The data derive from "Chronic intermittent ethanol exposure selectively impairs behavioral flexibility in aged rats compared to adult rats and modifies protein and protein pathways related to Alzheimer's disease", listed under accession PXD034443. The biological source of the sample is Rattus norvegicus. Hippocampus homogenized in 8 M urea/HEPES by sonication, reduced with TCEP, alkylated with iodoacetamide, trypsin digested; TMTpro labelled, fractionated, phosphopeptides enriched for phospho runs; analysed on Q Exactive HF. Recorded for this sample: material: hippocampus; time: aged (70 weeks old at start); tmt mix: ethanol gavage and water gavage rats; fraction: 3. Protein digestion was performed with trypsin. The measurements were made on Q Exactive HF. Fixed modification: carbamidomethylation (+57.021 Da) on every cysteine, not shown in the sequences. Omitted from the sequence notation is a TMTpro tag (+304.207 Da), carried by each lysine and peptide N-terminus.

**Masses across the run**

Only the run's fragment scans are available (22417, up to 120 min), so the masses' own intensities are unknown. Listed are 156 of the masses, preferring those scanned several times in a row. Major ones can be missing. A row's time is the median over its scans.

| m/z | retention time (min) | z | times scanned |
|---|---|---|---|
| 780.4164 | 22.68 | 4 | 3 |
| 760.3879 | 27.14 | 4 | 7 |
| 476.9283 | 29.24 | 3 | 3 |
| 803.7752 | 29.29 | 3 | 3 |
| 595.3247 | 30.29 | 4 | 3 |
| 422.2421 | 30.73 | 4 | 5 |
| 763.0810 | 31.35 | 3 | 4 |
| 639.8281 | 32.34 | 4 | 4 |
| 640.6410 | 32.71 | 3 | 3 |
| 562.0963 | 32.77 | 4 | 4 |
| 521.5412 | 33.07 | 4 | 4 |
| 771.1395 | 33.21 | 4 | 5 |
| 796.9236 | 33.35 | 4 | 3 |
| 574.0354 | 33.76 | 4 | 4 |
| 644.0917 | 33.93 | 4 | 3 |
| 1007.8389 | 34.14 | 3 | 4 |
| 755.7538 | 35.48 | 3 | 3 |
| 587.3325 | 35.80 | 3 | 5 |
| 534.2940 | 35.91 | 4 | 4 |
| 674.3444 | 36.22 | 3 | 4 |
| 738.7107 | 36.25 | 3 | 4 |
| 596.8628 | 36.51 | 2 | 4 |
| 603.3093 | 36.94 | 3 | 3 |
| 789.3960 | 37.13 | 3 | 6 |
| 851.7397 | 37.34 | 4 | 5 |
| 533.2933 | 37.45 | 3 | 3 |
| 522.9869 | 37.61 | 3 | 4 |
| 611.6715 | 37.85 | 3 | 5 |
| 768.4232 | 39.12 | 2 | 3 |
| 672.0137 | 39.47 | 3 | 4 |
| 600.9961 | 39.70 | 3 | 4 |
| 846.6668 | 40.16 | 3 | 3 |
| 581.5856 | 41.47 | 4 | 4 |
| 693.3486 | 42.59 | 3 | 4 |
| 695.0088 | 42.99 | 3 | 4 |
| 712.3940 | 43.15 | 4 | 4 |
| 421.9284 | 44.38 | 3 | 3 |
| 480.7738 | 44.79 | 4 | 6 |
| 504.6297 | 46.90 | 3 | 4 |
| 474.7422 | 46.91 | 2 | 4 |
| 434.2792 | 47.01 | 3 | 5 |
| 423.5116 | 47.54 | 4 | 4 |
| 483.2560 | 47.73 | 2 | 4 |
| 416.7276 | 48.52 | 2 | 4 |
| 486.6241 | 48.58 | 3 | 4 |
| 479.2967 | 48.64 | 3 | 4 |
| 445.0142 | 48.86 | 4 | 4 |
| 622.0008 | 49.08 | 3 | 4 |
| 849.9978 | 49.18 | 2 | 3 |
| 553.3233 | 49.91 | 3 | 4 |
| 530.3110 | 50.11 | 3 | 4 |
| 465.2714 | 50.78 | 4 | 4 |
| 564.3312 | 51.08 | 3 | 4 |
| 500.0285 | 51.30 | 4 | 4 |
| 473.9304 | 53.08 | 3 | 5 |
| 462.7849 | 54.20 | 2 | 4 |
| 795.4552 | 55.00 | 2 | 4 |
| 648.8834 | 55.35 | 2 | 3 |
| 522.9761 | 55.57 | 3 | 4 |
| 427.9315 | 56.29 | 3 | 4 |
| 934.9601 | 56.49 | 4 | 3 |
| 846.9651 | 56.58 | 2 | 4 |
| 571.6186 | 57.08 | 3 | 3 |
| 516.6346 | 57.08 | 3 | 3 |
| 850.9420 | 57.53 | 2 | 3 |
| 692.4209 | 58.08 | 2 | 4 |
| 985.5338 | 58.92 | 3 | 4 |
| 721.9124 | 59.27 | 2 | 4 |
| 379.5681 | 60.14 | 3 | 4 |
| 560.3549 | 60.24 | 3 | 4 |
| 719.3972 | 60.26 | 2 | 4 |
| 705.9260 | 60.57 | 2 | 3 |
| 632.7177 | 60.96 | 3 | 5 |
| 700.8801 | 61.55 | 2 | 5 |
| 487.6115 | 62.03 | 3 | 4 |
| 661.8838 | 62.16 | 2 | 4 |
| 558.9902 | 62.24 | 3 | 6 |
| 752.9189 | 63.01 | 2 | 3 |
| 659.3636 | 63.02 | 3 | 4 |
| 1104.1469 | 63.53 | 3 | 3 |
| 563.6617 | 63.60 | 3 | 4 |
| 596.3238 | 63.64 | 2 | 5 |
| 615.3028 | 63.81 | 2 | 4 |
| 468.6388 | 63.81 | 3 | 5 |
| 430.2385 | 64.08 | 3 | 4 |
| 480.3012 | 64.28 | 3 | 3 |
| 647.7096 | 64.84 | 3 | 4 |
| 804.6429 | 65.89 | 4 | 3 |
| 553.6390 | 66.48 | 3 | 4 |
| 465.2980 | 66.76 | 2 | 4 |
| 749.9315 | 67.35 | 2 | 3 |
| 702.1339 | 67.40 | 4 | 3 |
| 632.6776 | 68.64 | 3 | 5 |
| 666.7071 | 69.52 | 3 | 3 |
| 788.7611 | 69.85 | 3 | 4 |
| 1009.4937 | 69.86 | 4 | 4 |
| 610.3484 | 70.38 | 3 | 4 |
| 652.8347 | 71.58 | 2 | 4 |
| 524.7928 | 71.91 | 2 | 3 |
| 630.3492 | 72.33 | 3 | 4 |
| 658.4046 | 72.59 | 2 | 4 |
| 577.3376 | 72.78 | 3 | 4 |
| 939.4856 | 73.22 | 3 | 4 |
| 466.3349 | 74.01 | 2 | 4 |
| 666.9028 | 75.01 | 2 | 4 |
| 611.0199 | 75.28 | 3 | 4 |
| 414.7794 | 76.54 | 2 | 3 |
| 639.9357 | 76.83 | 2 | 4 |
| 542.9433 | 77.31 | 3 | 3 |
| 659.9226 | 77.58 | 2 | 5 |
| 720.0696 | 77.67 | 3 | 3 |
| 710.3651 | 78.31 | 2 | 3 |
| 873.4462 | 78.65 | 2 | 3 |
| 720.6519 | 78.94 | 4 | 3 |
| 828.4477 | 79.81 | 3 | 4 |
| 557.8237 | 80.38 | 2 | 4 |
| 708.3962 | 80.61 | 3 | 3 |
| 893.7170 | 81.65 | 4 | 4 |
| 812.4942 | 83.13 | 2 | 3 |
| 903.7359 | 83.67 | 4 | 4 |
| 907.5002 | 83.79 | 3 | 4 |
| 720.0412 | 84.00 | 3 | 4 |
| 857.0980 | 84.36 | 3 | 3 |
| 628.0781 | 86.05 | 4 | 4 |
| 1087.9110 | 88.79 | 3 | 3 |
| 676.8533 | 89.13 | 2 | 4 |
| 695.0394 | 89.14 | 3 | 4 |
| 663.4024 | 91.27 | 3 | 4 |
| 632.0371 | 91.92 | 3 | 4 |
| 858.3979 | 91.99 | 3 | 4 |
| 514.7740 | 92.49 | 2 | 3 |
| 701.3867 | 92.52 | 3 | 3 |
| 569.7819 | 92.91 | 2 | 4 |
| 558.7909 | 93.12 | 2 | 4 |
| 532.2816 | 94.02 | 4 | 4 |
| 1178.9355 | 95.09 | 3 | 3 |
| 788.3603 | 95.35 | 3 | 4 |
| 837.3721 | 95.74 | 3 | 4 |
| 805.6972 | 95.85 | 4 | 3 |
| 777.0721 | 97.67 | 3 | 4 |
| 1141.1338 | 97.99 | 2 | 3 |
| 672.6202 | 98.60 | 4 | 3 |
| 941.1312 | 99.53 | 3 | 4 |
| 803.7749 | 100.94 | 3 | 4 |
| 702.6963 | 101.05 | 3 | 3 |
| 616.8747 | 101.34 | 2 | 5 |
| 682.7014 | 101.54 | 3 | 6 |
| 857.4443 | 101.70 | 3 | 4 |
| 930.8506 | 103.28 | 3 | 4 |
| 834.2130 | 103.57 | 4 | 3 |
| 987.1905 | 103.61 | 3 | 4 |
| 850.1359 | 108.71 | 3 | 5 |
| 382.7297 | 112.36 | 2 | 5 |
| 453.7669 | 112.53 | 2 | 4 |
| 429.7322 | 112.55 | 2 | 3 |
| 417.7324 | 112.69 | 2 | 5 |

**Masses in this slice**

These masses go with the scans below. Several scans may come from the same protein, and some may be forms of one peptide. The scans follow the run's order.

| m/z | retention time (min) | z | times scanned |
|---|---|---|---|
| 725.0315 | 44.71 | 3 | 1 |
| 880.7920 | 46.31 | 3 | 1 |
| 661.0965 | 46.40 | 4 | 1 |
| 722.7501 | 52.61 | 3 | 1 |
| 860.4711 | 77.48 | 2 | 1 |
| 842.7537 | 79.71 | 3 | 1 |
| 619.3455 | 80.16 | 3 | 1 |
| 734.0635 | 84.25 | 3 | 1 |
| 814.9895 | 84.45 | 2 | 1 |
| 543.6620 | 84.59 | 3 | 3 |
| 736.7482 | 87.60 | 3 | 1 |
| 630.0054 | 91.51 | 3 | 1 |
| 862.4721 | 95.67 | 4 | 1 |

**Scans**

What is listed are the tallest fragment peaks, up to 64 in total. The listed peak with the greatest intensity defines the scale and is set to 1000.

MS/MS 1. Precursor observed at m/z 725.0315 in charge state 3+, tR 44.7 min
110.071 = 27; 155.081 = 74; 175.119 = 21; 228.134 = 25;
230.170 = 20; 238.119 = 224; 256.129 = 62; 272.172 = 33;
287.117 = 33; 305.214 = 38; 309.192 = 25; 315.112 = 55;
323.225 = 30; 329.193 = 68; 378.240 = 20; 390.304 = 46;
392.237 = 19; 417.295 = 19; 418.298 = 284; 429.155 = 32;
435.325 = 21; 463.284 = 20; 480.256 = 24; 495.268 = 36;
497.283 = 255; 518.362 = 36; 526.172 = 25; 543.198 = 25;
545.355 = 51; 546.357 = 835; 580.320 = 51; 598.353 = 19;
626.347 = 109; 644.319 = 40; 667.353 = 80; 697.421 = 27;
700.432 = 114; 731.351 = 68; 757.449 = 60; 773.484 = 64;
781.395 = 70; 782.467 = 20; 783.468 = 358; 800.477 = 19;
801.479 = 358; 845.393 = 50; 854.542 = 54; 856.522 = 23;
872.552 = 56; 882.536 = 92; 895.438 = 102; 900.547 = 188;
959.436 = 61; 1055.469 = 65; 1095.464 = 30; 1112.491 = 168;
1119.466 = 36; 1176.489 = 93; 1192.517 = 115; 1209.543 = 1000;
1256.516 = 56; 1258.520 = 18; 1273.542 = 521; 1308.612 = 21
Ranking:
1. IQPGTVPGCNNSM(+15.99)PAGPR, 99%
Protein: Phospholipid phosphatase-related protein type 4 (Plppr4, Q7TMB7)
Peak annotations:
* 1209.543 = y_12-CH4SO+
* 546.357 = b_2+
* 1273.542 = y_12+
* 801.479 = b_5+
* 783.468 = b_5-H2O+
* 418.298 = b_1+
* 497.283 = y_5+
* 238.119 = int(PGT-H2O)
* 900.547 = b_6+
* 1112.491 = y_11-CH4SO+
* 700.432 = b_4+
* 895.438 = y_9-CH4SO+
* 1176.489 = y_11+
* 882.536 = b_6-H2O+
* 667.353 = y_7-CH4SO+
* 155.081 = int(PG)
* 781.395 = y_8-CH4SO+
* 329.193 = y_3+
* 731.351 = y_7+
* 1055.469 = y_10-CH4SO+
* 773.484 = a_5+
* 256.129 = int(PGT)
* 959.436 = y_9+
* 872.552 = a_6+
* 1256.516 = y_12-NH3+
* 315.112 = int(PGC)
* 580.320 = y_6-CH4SO+
* 845.393 = y_8+
* 390.304 = a_1+
* 644.319 = y_6+
* 305.214 = intact tag
* 518.362 = a_2+
* 1119.466 = y_10+
* 272.172 = y_2+
* 429.155 = int(PGCN)
* 543.198 = int(PGCNN)
* 480.256 = y_5-NH3+
* 175.119 = y_1+
* 1308.612 = y_13-CH4SO+

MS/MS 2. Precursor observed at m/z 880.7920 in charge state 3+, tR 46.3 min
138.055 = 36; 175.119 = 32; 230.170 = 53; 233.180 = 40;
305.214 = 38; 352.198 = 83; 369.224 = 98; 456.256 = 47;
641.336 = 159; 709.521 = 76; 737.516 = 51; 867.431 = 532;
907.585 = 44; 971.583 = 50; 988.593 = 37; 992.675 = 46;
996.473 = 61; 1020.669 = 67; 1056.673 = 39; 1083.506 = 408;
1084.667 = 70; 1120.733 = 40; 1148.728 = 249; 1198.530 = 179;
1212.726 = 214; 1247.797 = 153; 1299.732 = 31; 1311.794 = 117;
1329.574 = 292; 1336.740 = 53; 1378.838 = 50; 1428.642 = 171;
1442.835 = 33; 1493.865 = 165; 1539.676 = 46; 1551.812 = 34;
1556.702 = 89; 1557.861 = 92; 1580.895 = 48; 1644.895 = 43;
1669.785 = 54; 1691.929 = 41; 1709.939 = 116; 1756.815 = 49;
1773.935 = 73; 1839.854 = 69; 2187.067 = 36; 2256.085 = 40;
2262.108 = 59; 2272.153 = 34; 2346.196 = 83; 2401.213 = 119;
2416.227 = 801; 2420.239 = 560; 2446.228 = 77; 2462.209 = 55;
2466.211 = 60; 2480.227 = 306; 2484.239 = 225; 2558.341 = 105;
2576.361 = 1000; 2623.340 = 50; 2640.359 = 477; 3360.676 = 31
Ranking:
1. KM(+15.99)SLQVMDSEPEGQSPPR, 99%
Protein: Phospholipid phosphatase-related protein type 4 (Plppr4, Q7TMB7)
Peak annotations:
* 867.431 = y_8+
* 2640.359 = precursor+
* 1083.506 = y_10+
* 1329.574 = y_12+
* 1148.728 = b_5-CH4SO+
* 1212.726 = b_5+
* 1198.530 = y_11+
* 1428.642 = y_13+
* 1493.865 = b_8-CH4SO+
* 641.336 = y_6+
* 1247.797 = b_6-CH4SO+
* 1311.794 = b_6+
* 1709.939 = b_10-CH4SO+
* 369.224 = y_3+
* 1557.861 = b_8+
* 1556.702 = y_14+
* 352.198 = y_3-NH3+
* 709.521 = a_1+
* 1773.935 = b_10+
* 1084.667 = b_4+
* 1839.854 = y_17-CH4SO+
* 1020.669 = b_4-CH4SO+
* 996.473 = y_9+
* 1669.785 = y_15+
* 737.516 = b_1+
* 971.583 = b_3+
* 1378.838 = b_7-CH4SO+
* 1756.815 = y_16+
* 1580.895 = b_9-CH4SO+
* 456.256 = y_4+
* 1539.676 = y_14-NH3+
* 907.585 = b_3-CH4SO+
* 1644.895 = b_9+
* 1056.673 = a_4+
* 305.214 = intact tag
* 2272.153 = b_15+
* 1442.835 = b_7+
* 175.119 = y_1+

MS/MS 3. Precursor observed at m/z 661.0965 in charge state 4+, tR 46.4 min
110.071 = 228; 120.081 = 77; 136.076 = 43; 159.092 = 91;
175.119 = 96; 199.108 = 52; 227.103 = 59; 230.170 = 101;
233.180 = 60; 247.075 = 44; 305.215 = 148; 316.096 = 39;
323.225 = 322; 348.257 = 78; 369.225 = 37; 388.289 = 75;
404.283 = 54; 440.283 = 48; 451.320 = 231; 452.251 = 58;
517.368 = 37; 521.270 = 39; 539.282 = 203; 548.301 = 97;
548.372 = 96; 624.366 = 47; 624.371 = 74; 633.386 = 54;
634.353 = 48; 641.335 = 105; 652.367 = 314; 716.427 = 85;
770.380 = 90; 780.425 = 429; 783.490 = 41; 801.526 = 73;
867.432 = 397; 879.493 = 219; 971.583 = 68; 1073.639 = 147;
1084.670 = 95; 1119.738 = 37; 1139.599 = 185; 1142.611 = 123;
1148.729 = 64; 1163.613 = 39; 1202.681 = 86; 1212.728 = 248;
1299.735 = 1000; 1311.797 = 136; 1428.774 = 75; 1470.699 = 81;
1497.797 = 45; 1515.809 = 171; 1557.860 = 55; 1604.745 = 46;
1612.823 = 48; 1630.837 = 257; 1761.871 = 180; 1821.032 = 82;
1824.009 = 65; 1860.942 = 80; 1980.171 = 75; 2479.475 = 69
Ranking:
1. KM(+15.99)SLQVMDSEPEGQSPPR as its M+1 isotope, 99%
Protein: Phospholipid phosphatase-related protein type 4 (Plppr4, Q7TMB7)
Peak annotations:
* 867.432 = y_8+
* 1212.728 = b_5+
* 305.215 = intact tag
* 1311.797 = b_6+
* 641.335 = y_6+
* 175.119 = y_1+
* 1084.670 = b_4+
* 770.380 = y_7+
* 971.583 = b_3+
* 1148.729 = b_5-CH4SO+
* 1557.860 = b_8+
* 369.225 = y_3+

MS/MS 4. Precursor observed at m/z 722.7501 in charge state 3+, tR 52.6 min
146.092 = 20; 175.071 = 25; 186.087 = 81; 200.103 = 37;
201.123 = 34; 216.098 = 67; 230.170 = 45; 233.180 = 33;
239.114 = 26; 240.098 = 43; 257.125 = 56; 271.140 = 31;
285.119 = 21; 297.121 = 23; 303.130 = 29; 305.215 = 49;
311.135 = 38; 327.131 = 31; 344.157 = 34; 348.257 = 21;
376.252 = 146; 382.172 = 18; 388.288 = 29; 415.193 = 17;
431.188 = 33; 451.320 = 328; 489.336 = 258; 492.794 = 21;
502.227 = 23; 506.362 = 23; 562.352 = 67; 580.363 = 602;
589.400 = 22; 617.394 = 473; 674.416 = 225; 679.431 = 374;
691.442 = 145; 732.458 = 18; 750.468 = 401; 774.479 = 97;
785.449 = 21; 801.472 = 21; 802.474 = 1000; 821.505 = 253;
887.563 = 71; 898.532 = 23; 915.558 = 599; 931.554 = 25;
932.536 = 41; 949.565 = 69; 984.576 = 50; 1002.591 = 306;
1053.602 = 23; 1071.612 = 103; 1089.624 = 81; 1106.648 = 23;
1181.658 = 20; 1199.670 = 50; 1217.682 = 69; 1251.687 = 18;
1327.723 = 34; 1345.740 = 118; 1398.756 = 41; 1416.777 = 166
Ranking:
1. ALQGQISSQQAAVEK, 99%
Protein: Dystonin (Dst, A0A8I5ZQD4)
Peak annotations:
* 802.474 = b_5+
* 580.363 = y_2+
* 915.558 = b_6+
* 617.394 = b_3+
* 750.468 = y_4+
* 679.431 = y_3+
* 451.320 = y_1+
* 1002.591 = b_7+
* 489.336 = b_2+
* 821.505 = y_5+
* 674.416 = b_4+
* 1416.777 = b_11+
* 376.252 = b_1+
* 1345.740 = b_10+
* 1071.612 = b_8-H2O+
* 774.479 = a_5+
* 1089.624 = b_8+
* 186.087 = int(QG)
* 887.563 = a_6+
* 1217.682 = b_9+
* 949.565 = y_6+
* 562.352 = y_2-H2O+
* 216.098 = int(SQ)
* 257.125 = int(QQ)
* 984.576 = b_7-H2O+
* 1199.670 = b_9-H2O+
* 305.215 = intact tag
* 932.536 = y_6-NH3+
* 1398.756 = b_11-H2O+
* 200.103 = int(QA)
* 1327.723 = b_10-H2O+
* 344.157 = int(SQQ)
* 201.123 = int(IS)
* 431.188 = int(SSQQ)
* 271.140 = int(QAA)
* 303.130 = int(SSQ)
* 931.554 = y_6-H2O+
* 175.071 = int(SS)
* 898.532 = b_6-NH3+
* 589.400 = a_3+
* 348.257 = a_1+
* 785.449 = b_5-NH3+
* 285.119 = int(SSQ-H2O)
* 732.458 = y_4-H2O+
* 1251.687 = y_9+
* 415.193 = int(SQQA)

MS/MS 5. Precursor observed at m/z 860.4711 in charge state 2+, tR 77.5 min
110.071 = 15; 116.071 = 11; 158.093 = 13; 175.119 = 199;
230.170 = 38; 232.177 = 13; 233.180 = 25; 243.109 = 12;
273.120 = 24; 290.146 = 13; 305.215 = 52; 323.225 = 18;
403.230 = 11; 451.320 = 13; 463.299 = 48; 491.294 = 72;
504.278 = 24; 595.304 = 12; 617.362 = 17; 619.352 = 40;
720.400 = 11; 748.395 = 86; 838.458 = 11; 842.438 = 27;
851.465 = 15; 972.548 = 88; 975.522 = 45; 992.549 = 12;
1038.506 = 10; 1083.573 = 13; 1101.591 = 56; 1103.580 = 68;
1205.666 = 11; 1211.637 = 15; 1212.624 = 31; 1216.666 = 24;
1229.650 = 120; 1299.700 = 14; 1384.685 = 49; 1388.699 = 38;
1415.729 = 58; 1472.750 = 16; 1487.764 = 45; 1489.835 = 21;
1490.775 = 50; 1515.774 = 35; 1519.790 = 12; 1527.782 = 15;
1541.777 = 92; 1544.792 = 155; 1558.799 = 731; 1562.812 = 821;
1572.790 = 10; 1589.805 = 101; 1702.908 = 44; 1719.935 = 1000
Ranking:
1. WQELNQLTIDR, 99%
Protein: Dystonin (Dst, A0A8I5ZQD4)
Peak annotations:
* 1719.935 = precursor+
* 175.119 = y_1+
* 1229.650 = y_10+
* 972.548 = y_8+
* 748.395 = b_3+
* 491.294 = b_1+
* 1103.580 = b_6+
* 1101.591 = y_9+
* 305.215 = intact tag
* 463.299 = a_1+
* 975.522 = b_5+
* 619.352 = b_2+
* 1212.624 = y_10-NH3+
* 842.438 = y_7-NH3+
* 273.120 = y_2-NH3+
* 1216.666 = b_7+
* 504.278 = y_4+
* 617.362 = y_5+
* 851.465 = precursor-H2O++
* 1211.637 = y_10-H2O+
* 1299.700 = b_8-H2O+
* 158.093 = y_1-NH3+
* 290.146 = y_2+
* 1083.573 = y_9-H2O+
* 403.230 = y_3+
* 720.400 = a_3+

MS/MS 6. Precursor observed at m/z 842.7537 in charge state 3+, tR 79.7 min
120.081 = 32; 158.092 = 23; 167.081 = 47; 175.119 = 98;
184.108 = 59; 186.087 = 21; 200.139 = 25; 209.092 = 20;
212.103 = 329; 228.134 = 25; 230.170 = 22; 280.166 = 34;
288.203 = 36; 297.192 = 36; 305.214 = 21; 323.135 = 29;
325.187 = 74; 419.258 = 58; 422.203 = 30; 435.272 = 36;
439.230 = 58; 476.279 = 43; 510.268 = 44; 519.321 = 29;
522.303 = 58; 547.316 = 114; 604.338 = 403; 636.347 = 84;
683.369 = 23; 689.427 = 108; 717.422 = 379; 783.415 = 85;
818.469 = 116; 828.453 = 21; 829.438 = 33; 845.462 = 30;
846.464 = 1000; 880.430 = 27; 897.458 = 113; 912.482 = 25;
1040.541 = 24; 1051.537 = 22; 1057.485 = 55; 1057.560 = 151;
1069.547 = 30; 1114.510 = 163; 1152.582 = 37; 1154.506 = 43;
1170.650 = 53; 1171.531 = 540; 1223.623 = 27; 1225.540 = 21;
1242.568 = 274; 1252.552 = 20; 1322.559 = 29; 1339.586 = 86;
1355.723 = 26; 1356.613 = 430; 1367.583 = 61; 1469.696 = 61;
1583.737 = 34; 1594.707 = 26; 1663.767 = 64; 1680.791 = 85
Ranking:
1. NGAGLEPNINAGGCNFNSFLR, 99%
Protein: Phospholipid phosphatase-related protein type 4 (Plppr4, Q7TMB7)
Peak annotations:
* 846.464 = b_6+
* 1171.531 = y_10+
* 1356.613 = y_12+
* 604.338 = b_4+
* 717.422 = b_5+
* 212.103 = int(PN)
* 1242.568 = y_11+
* 1114.510 = y_9+
* 1057.560 = b_8+
* 818.469 = a_6+
* 547.316 = b_3+
* 897.458 = y_7+
* 689.427 = a_5+
* 175.119 = y_1+
* 1339.586 = y_12-NH3+
* 783.415 = y_6+
* 1680.791 = y_15+
* 636.347 = y_5+
* 325.187 = int(PNI)
* 1663.767 = y_15-NH3+
* 1469.696 = y_13+
* 184.108 = int(PN-CO)
* 439.230 = int(PNIN)
* 419.258 = b_1+
* 522.303 = y_4+
* 1057.485 = y_8+
* 1170.650 = b_9+
* 510.268 = int(PNINA)
* 1154.506 = y_10-NH3+
* 476.279 = b_2+
* 288.203 = y_2+
* 435.272 = y_3+
* 1583.737 = y_14+
* 829.438 = b_6-NH3+
* 120.081 = Imm-F
* 519.321 = a_3+
* 880.430 = y_7-NH3+
* 1355.723 = b_11+
* 200.139 = int(NI-CO)
* 228.134 = int(NI)
* 1040.541 = b_8-NH3+
* 158.092 = y_1-NH3+
* 305.214 = intact tag
* 186.087 = int(NA)
* 828.453 = b_6-H2O+
* 1225.540 = y_11-NH3+

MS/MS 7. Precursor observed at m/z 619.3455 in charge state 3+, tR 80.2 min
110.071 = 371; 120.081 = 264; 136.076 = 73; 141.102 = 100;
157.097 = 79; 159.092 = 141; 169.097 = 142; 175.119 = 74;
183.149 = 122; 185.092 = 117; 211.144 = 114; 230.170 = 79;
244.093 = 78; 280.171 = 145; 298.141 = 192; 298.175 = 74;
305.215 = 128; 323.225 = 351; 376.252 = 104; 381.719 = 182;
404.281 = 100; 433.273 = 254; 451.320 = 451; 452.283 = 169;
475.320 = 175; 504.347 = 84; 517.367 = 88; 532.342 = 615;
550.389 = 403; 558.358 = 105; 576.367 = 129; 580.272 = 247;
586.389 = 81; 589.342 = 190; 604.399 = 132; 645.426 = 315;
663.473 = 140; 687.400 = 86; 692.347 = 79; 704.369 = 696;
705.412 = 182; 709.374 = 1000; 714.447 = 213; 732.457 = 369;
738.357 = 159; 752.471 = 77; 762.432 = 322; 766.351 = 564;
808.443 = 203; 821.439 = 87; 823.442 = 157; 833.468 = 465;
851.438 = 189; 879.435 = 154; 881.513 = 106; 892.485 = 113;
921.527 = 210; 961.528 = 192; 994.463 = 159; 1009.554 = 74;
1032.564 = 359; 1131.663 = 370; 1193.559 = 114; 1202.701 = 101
Ranking:
1. CDWIDQAIVK, 99%
Protein: Dystonin (Dst, A0A8I5ZQD4)
Peak annotations:
* 766.351 = b_3+
* 451.320 = y_1+
* 550.389 = y_2+
* 580.272 = b_2+
* 851.438 = a_4+
* 738.357 = a_3+
* 994.463 = b_5+
* 879.435 = b_4+
* 159.092 = Imm-W
* 663.473 = y_3+
* 305.215 = intact tag
* 1193.559 = b_7+

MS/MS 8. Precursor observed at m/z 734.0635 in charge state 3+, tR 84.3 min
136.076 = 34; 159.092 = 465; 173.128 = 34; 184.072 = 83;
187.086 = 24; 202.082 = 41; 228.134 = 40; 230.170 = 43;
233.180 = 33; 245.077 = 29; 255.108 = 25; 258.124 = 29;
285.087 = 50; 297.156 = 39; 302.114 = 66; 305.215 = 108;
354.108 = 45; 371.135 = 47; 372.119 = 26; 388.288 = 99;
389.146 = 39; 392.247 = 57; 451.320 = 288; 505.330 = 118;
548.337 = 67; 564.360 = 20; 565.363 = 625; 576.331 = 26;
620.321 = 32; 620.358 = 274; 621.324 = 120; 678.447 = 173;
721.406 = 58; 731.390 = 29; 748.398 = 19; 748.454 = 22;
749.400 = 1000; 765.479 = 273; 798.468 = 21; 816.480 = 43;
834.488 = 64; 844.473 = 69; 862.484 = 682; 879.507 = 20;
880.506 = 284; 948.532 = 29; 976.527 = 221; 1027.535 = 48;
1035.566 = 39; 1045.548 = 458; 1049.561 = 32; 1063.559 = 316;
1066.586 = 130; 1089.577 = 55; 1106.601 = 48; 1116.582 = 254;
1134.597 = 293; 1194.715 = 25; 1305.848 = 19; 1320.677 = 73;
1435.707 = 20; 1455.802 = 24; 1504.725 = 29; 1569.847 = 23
Ranking:
1. SIDELNSAWDSLNK, 99%
Protein: Dystonin (Dst, A0A8I5ZQD4)
Peak annotations:
* 749.400 = b_4+
* 862.484 = b_5+
* 565.363 = y_2+
* 159.092 = Imm-W
* 1045.548 = b_7-H2O+
* 1063.559 = b_7+
* 1134.597 = b_8+
* 451.320 = y_1+
* 880.506 = y_5+
* 620.358 = b_3+
* 765.479 = y_4+
* 1116.582 = b_8-H2O+
* 976.527 = b_6+
* 678.447 = y_3+
* 1066.586 = y_6+
* 505.330 = b_2+
* 305.215 = intact tag
* 184.072 = int(NS-H2O)
* 1320.677 = b_9+
* 844.473 = b_5-H2O+
* 548.337 = y_2-NH3+
* 302.114 = int(WD)
* 834.488 = a_5+
* 721.406 = a_4+
* 392.247 = b_1+
* 1106.601 = a_8+
* 371.135 = int(WDS-H2O)
* 202.082 = int(NS)
* 228.134 = int(LN)
* 1035.566 = a_7+
* 389.146 = int(WDS)
* 1049.561 = y_6-NH3+
* 1504.725 = b_11-H2O+
* 948.532 = a_6+
* 731.390 = b_4-H2O+
* 245.077 = int(DE)
* 258.124 = int(AW)
* 748.454 = y_4-NH3+
* 1435.707 = b_10+

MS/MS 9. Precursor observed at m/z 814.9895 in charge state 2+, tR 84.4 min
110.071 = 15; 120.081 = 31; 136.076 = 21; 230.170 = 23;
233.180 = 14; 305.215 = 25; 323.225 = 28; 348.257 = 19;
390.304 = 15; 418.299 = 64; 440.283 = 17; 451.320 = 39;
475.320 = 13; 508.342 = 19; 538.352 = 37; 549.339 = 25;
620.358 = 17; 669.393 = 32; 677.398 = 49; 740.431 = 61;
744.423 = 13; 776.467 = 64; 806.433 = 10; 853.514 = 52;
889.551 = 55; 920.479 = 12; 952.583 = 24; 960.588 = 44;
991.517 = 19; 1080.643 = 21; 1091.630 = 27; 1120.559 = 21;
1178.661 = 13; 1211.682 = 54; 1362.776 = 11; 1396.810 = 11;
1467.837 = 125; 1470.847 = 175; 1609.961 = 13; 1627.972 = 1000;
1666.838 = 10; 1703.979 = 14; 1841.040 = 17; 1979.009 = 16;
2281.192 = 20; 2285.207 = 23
Ranking:
1. IMQVIAMSK, 99%
Protein: Phospholipid phosphatase-related protein type 4 (Plppr4, Q7TMB7)
Peak annotations:
* 418.299 = b_1+
* 776.467 = b_4+
* 740.431 = y_4+
* 889.551 = b_5+
* 1211.682 = y_8+
* 853.514 = y_5+
* 677.398 = b_3+
* 960.588 = b_6+
* 451.320 = y_1+
* 538.352 = y_2+
* 669.393 = y_3+
* 1091.630 = b_7+
* 305.215 = intact tag
* 549.339 = b_2+
* 952.583 = y_6+
* 1080.643 = y_7+
* 390.304 = a_1+
* 1178.661 = b_8+

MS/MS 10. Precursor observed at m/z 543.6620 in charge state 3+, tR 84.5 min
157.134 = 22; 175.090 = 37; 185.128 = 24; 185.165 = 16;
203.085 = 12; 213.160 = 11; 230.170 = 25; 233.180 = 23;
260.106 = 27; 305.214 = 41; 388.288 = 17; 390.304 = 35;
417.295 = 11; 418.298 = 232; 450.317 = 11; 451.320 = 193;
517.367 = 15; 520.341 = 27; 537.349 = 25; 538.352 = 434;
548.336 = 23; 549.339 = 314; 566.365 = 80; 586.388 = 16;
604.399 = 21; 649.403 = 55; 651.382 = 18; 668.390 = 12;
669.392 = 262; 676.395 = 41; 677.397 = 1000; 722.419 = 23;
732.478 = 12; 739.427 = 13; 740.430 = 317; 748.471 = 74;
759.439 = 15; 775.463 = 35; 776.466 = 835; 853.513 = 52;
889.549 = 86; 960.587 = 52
The same neutral mass as scan 9, at another charge and at about the same time. The peaks in common include scan 9's b_4+, b_5+, b_6+, y_1+, y_2+, y_3+, y_4+ and y_5+.
Ranking:
1. IMQVIAMSK, 99%
Protein: Phospholipid phosphatase-related protein type 4 (Plppr4, Q7TMB7)
Peak annotations:
* 677.397 = b_3+
* 776.466 = b_4+
* 538.352 = y_2+
* 740.430 = y_4+
* 549.339 = b_2+
* 669.392 = y_3+
* 418.298 = b_1+
* 451.320 = y_1+
* 889.549 = b_5+
* 748.471 = a_4+
* 649.403 = a_3+
* 960.587 = b_6+
* 853.513 = y_5+
* 305.214 = intact tag
* 175.090 = int(AM-CO)
* 390.304 = a_1+
* 260.106 = int(MQ)
* 520.341 = y_2-H2O+
* 185.128 = int(IA)
* 722.419 = y_4-H2O+
* 157.134 = int(IA-CO)
* 651.382 = y_3-H2O+
* 185.165 = int(VI-CO)
* 759.439 = b_4-NH3+
* 203.085 = int(AM)
* 213.160 = int(VI)

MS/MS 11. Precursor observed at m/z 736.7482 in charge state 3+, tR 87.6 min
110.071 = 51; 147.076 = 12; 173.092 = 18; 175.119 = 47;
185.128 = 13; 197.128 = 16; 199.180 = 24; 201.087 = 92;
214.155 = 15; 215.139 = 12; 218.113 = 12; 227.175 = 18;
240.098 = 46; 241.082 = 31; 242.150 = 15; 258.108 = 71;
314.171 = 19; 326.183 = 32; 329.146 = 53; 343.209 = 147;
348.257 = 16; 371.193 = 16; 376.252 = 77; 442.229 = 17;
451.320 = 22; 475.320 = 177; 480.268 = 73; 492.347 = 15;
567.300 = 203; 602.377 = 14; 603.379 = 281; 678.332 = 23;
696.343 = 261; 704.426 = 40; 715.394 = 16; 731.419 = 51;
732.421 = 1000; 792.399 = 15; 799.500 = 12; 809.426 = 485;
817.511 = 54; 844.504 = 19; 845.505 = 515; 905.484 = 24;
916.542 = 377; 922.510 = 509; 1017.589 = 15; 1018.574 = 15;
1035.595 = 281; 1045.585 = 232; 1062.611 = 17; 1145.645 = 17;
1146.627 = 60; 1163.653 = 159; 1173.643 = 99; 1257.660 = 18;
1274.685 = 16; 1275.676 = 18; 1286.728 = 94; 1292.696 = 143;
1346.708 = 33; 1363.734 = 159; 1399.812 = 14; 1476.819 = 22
Ranking:
1. AVQEIAEQLLLESHPAR, 99%
Protein: Dystonin (Dst, A0A8I5ZQD4)
Peak annotations:
* 732.421 = b_4+
* 845.505 = b_5+
* 922.510 = y_8+
* 809.426 = y_7+
* 916.542 = b_6+
* 1035.595 = y_9+
* 603.379 = b_3+
* 696.343 = y_6+
* 1045.585 = b_7+
* 567.300 = y_5+
* 475.320 = b_2+
* 1363.734 = y_12+
* 1163.653 = y_10+
* 343.209 = y_3+
* 1292.696 = y_11+
* 1173.643 = b_8+
* 1286.728 = b_9+
* 201.087 = int(AE)
* 376.252 = b_1+
* 480.268 = y_4+
* 258.108 = int(QE)
* 1146.627 = y_10-NH3+
* 817.511 = a_5+
* 329.146 = int(AEQ)
* 110.071 = Imm-H
* 175.119 = y_1+
* 240.098 = int(QE-H2O)
* 704.426 = a_4+
* 1346.708 = y_12-NH3+
* 326.183 = y_3-NH3+
* 905.484 = y_8-NH3+
* 199.180 = int(LL-CO)
* 678.332 = y_6-H2O+
* 1476.819 = y_13+
* 314.171 = int(EIA)
* 1275.676 = y_11-NH3+
* 173.092 = int(AE-CO)
* 227.175 = int(LL)
* 1145.645 = y_10-H2O+
* 442.229 = int(QEIA)
* 371.193 = int(QEI)
* 715.394 = b_4-NH3+
* 348.257 = a_1+
* 1274.685 = y_11-H2O+
* 214.155 = int(QL-CO)
* 1018.574 = y_9-NH3+
* 1017.589 = y_9-H2O+
* 242.150 = int(QL)
* 792.399 = y_7-NH3+
* 1399.812 = b_10+
* 185.128 = int(IA)

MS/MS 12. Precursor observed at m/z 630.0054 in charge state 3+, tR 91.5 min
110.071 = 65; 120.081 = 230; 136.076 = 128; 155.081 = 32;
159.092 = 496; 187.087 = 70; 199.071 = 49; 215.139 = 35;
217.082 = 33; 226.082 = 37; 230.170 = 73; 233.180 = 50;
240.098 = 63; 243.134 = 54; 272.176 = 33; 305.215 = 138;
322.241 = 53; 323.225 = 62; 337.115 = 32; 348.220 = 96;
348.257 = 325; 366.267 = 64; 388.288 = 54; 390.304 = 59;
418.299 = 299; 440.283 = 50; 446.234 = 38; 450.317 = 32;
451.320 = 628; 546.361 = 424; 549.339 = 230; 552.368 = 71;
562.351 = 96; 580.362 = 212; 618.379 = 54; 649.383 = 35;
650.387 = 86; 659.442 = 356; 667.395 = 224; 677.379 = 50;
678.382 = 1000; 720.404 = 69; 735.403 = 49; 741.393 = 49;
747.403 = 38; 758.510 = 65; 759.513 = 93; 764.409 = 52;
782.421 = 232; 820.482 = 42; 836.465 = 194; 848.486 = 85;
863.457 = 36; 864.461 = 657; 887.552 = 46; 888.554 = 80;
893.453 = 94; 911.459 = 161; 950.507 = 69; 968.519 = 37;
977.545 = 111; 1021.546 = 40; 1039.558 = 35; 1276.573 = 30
Ranking:
1. LMEWLEDSEK, 99%
Protein: Dystonin (Dst, A0A8I5ZQD4)
Peak annotations:
* 678.382 = b_3+
* 864.461 = b_4+
* 451.320 = y_1+
* 159.092 = Imm-W
* 418.299 = b_1+
* 782.421 = y_4+
* 549.339 = b_2+
* 667.395 = y_3+
* 580.362 = y_2+
* 836.465 = a_4+
* 911.459 = y_5+
* 305.215 = intact tag
* 977.545 = b_5+
* 562.351 = y_2-H2O+
* 893.453 = y_5-H2O+
* 650.387 = a_3+
* 390.304 = a_1+
* 243.134 = int(LE)
* 764.409 = y_4-H2O+
* 199.071 = int(SE-H2O)
* 649.383 = y_3-H2O+
* 215.139 = int(LE-CO)
* 217.082 = int(SE)

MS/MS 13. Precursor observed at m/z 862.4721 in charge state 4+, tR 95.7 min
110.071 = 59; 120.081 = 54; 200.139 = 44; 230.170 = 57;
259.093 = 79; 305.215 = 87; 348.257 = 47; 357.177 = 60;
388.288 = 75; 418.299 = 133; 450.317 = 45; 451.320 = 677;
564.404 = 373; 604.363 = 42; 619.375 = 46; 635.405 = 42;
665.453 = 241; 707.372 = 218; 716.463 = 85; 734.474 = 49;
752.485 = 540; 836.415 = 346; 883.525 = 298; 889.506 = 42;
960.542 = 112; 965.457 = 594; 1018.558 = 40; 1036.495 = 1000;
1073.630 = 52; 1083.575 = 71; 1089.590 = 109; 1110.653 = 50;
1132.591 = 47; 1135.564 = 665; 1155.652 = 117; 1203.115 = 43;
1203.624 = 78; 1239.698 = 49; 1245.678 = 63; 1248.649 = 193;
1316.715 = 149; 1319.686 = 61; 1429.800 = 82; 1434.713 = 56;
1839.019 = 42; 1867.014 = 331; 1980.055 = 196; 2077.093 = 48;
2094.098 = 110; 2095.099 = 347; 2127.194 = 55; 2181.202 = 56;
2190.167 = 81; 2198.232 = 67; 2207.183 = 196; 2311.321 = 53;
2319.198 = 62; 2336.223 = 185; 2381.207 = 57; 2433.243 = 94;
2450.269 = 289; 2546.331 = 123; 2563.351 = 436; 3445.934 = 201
Ranking:
1. LCEEEAVIADKNNIENLMSTLK, 99%
Protein: Dystonin (Dst, A0A8I5ZQD4)
Peak annotations:
* 1036.495 = b_6+
* 451.320 = y_1+
* 1135.564 = b_7+
* 965.457 = b_5+
* 752.485 = y_4+
* 564.404 = y_2+
* 2095.099 = b_13+
* 836.415 = b_4+
* 1867.014 = b_11+
* 883.525 = y_5+
* 665.453 = y_3+
* 707.372 = b_3+
* 1248.649 = b_8+
* 418.299 = b_1+
* 2546.331 = b_17-H2O+
* 2433.243 = b_16-H2O+
* 305.215 = intact tag
* 2190.167 = b_14-H2O+
* 259.093 = int(EE)
* 2319.198 = b_15-H2O+
* 1319.686 = b_9+
* 357.177 = int(NIE)
* 1434.713 = b_10+
* 1110.653 = y_7+
* 734.474 = y_4-H2O+
* 1239.698 = y_8+
* 2077.093 = b_13-H2O+
* 619.375 = int(ADK)
* 1839.019 = a_11+

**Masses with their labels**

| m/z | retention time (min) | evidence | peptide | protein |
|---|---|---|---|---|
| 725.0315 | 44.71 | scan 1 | IQPGTVPGCNNSM(+15.99)PAGPR | Plppr4 |
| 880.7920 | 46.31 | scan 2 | KM(+15.99)SLQVMDSEPEGQSPPR | Plppr4 |
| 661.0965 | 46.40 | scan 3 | KM(+15.99)SLQVMDSEPEGQSPPR as its M+1 isotope | Plppr4 |
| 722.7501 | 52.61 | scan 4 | ALQGQISSQQAAVEK | Dst |
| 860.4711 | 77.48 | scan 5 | WQELNQLTIDR | Dst |
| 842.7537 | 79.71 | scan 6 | NGAGLEPNINAGGCNFNSFLR | Plppr4 |
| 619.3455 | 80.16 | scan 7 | CDWIDQAIVK | Dst |
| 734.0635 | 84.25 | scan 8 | SIDELNSAWDSLNK | Dst |
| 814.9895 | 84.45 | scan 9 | IMQVIAMSK | Plppr4 |
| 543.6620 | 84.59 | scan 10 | IMQVIAMSK | Plppr4 |
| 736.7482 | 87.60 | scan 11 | AVQEIAEQLLLESHPAR | Dst |
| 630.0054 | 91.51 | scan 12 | LMEWLEDSEK | Dst |
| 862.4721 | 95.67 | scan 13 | LCEEEAVIADKNNIENLMSTLK | Dst |

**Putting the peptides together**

- Scans 1, 2, 3, 6, 9 and 10: 4 peptides of Phospholipid phosphatase-related protein type 4 (Plppr4, Q7TMB7). These scans cover residues 154-174, 460-477, 506-523 and 578-586 of its 766 residues.
- Scans 4, 5, 7, 8, 11, 12 and 13: 7 peptides of Dystonin (Dst, A0A8I5ZQD4). These scans cover residues 935-951, 1372-1393, 4184-4198, 4699-4709, 4821-4830, 6333-6346 and 6809-6818 of its 7701 residues.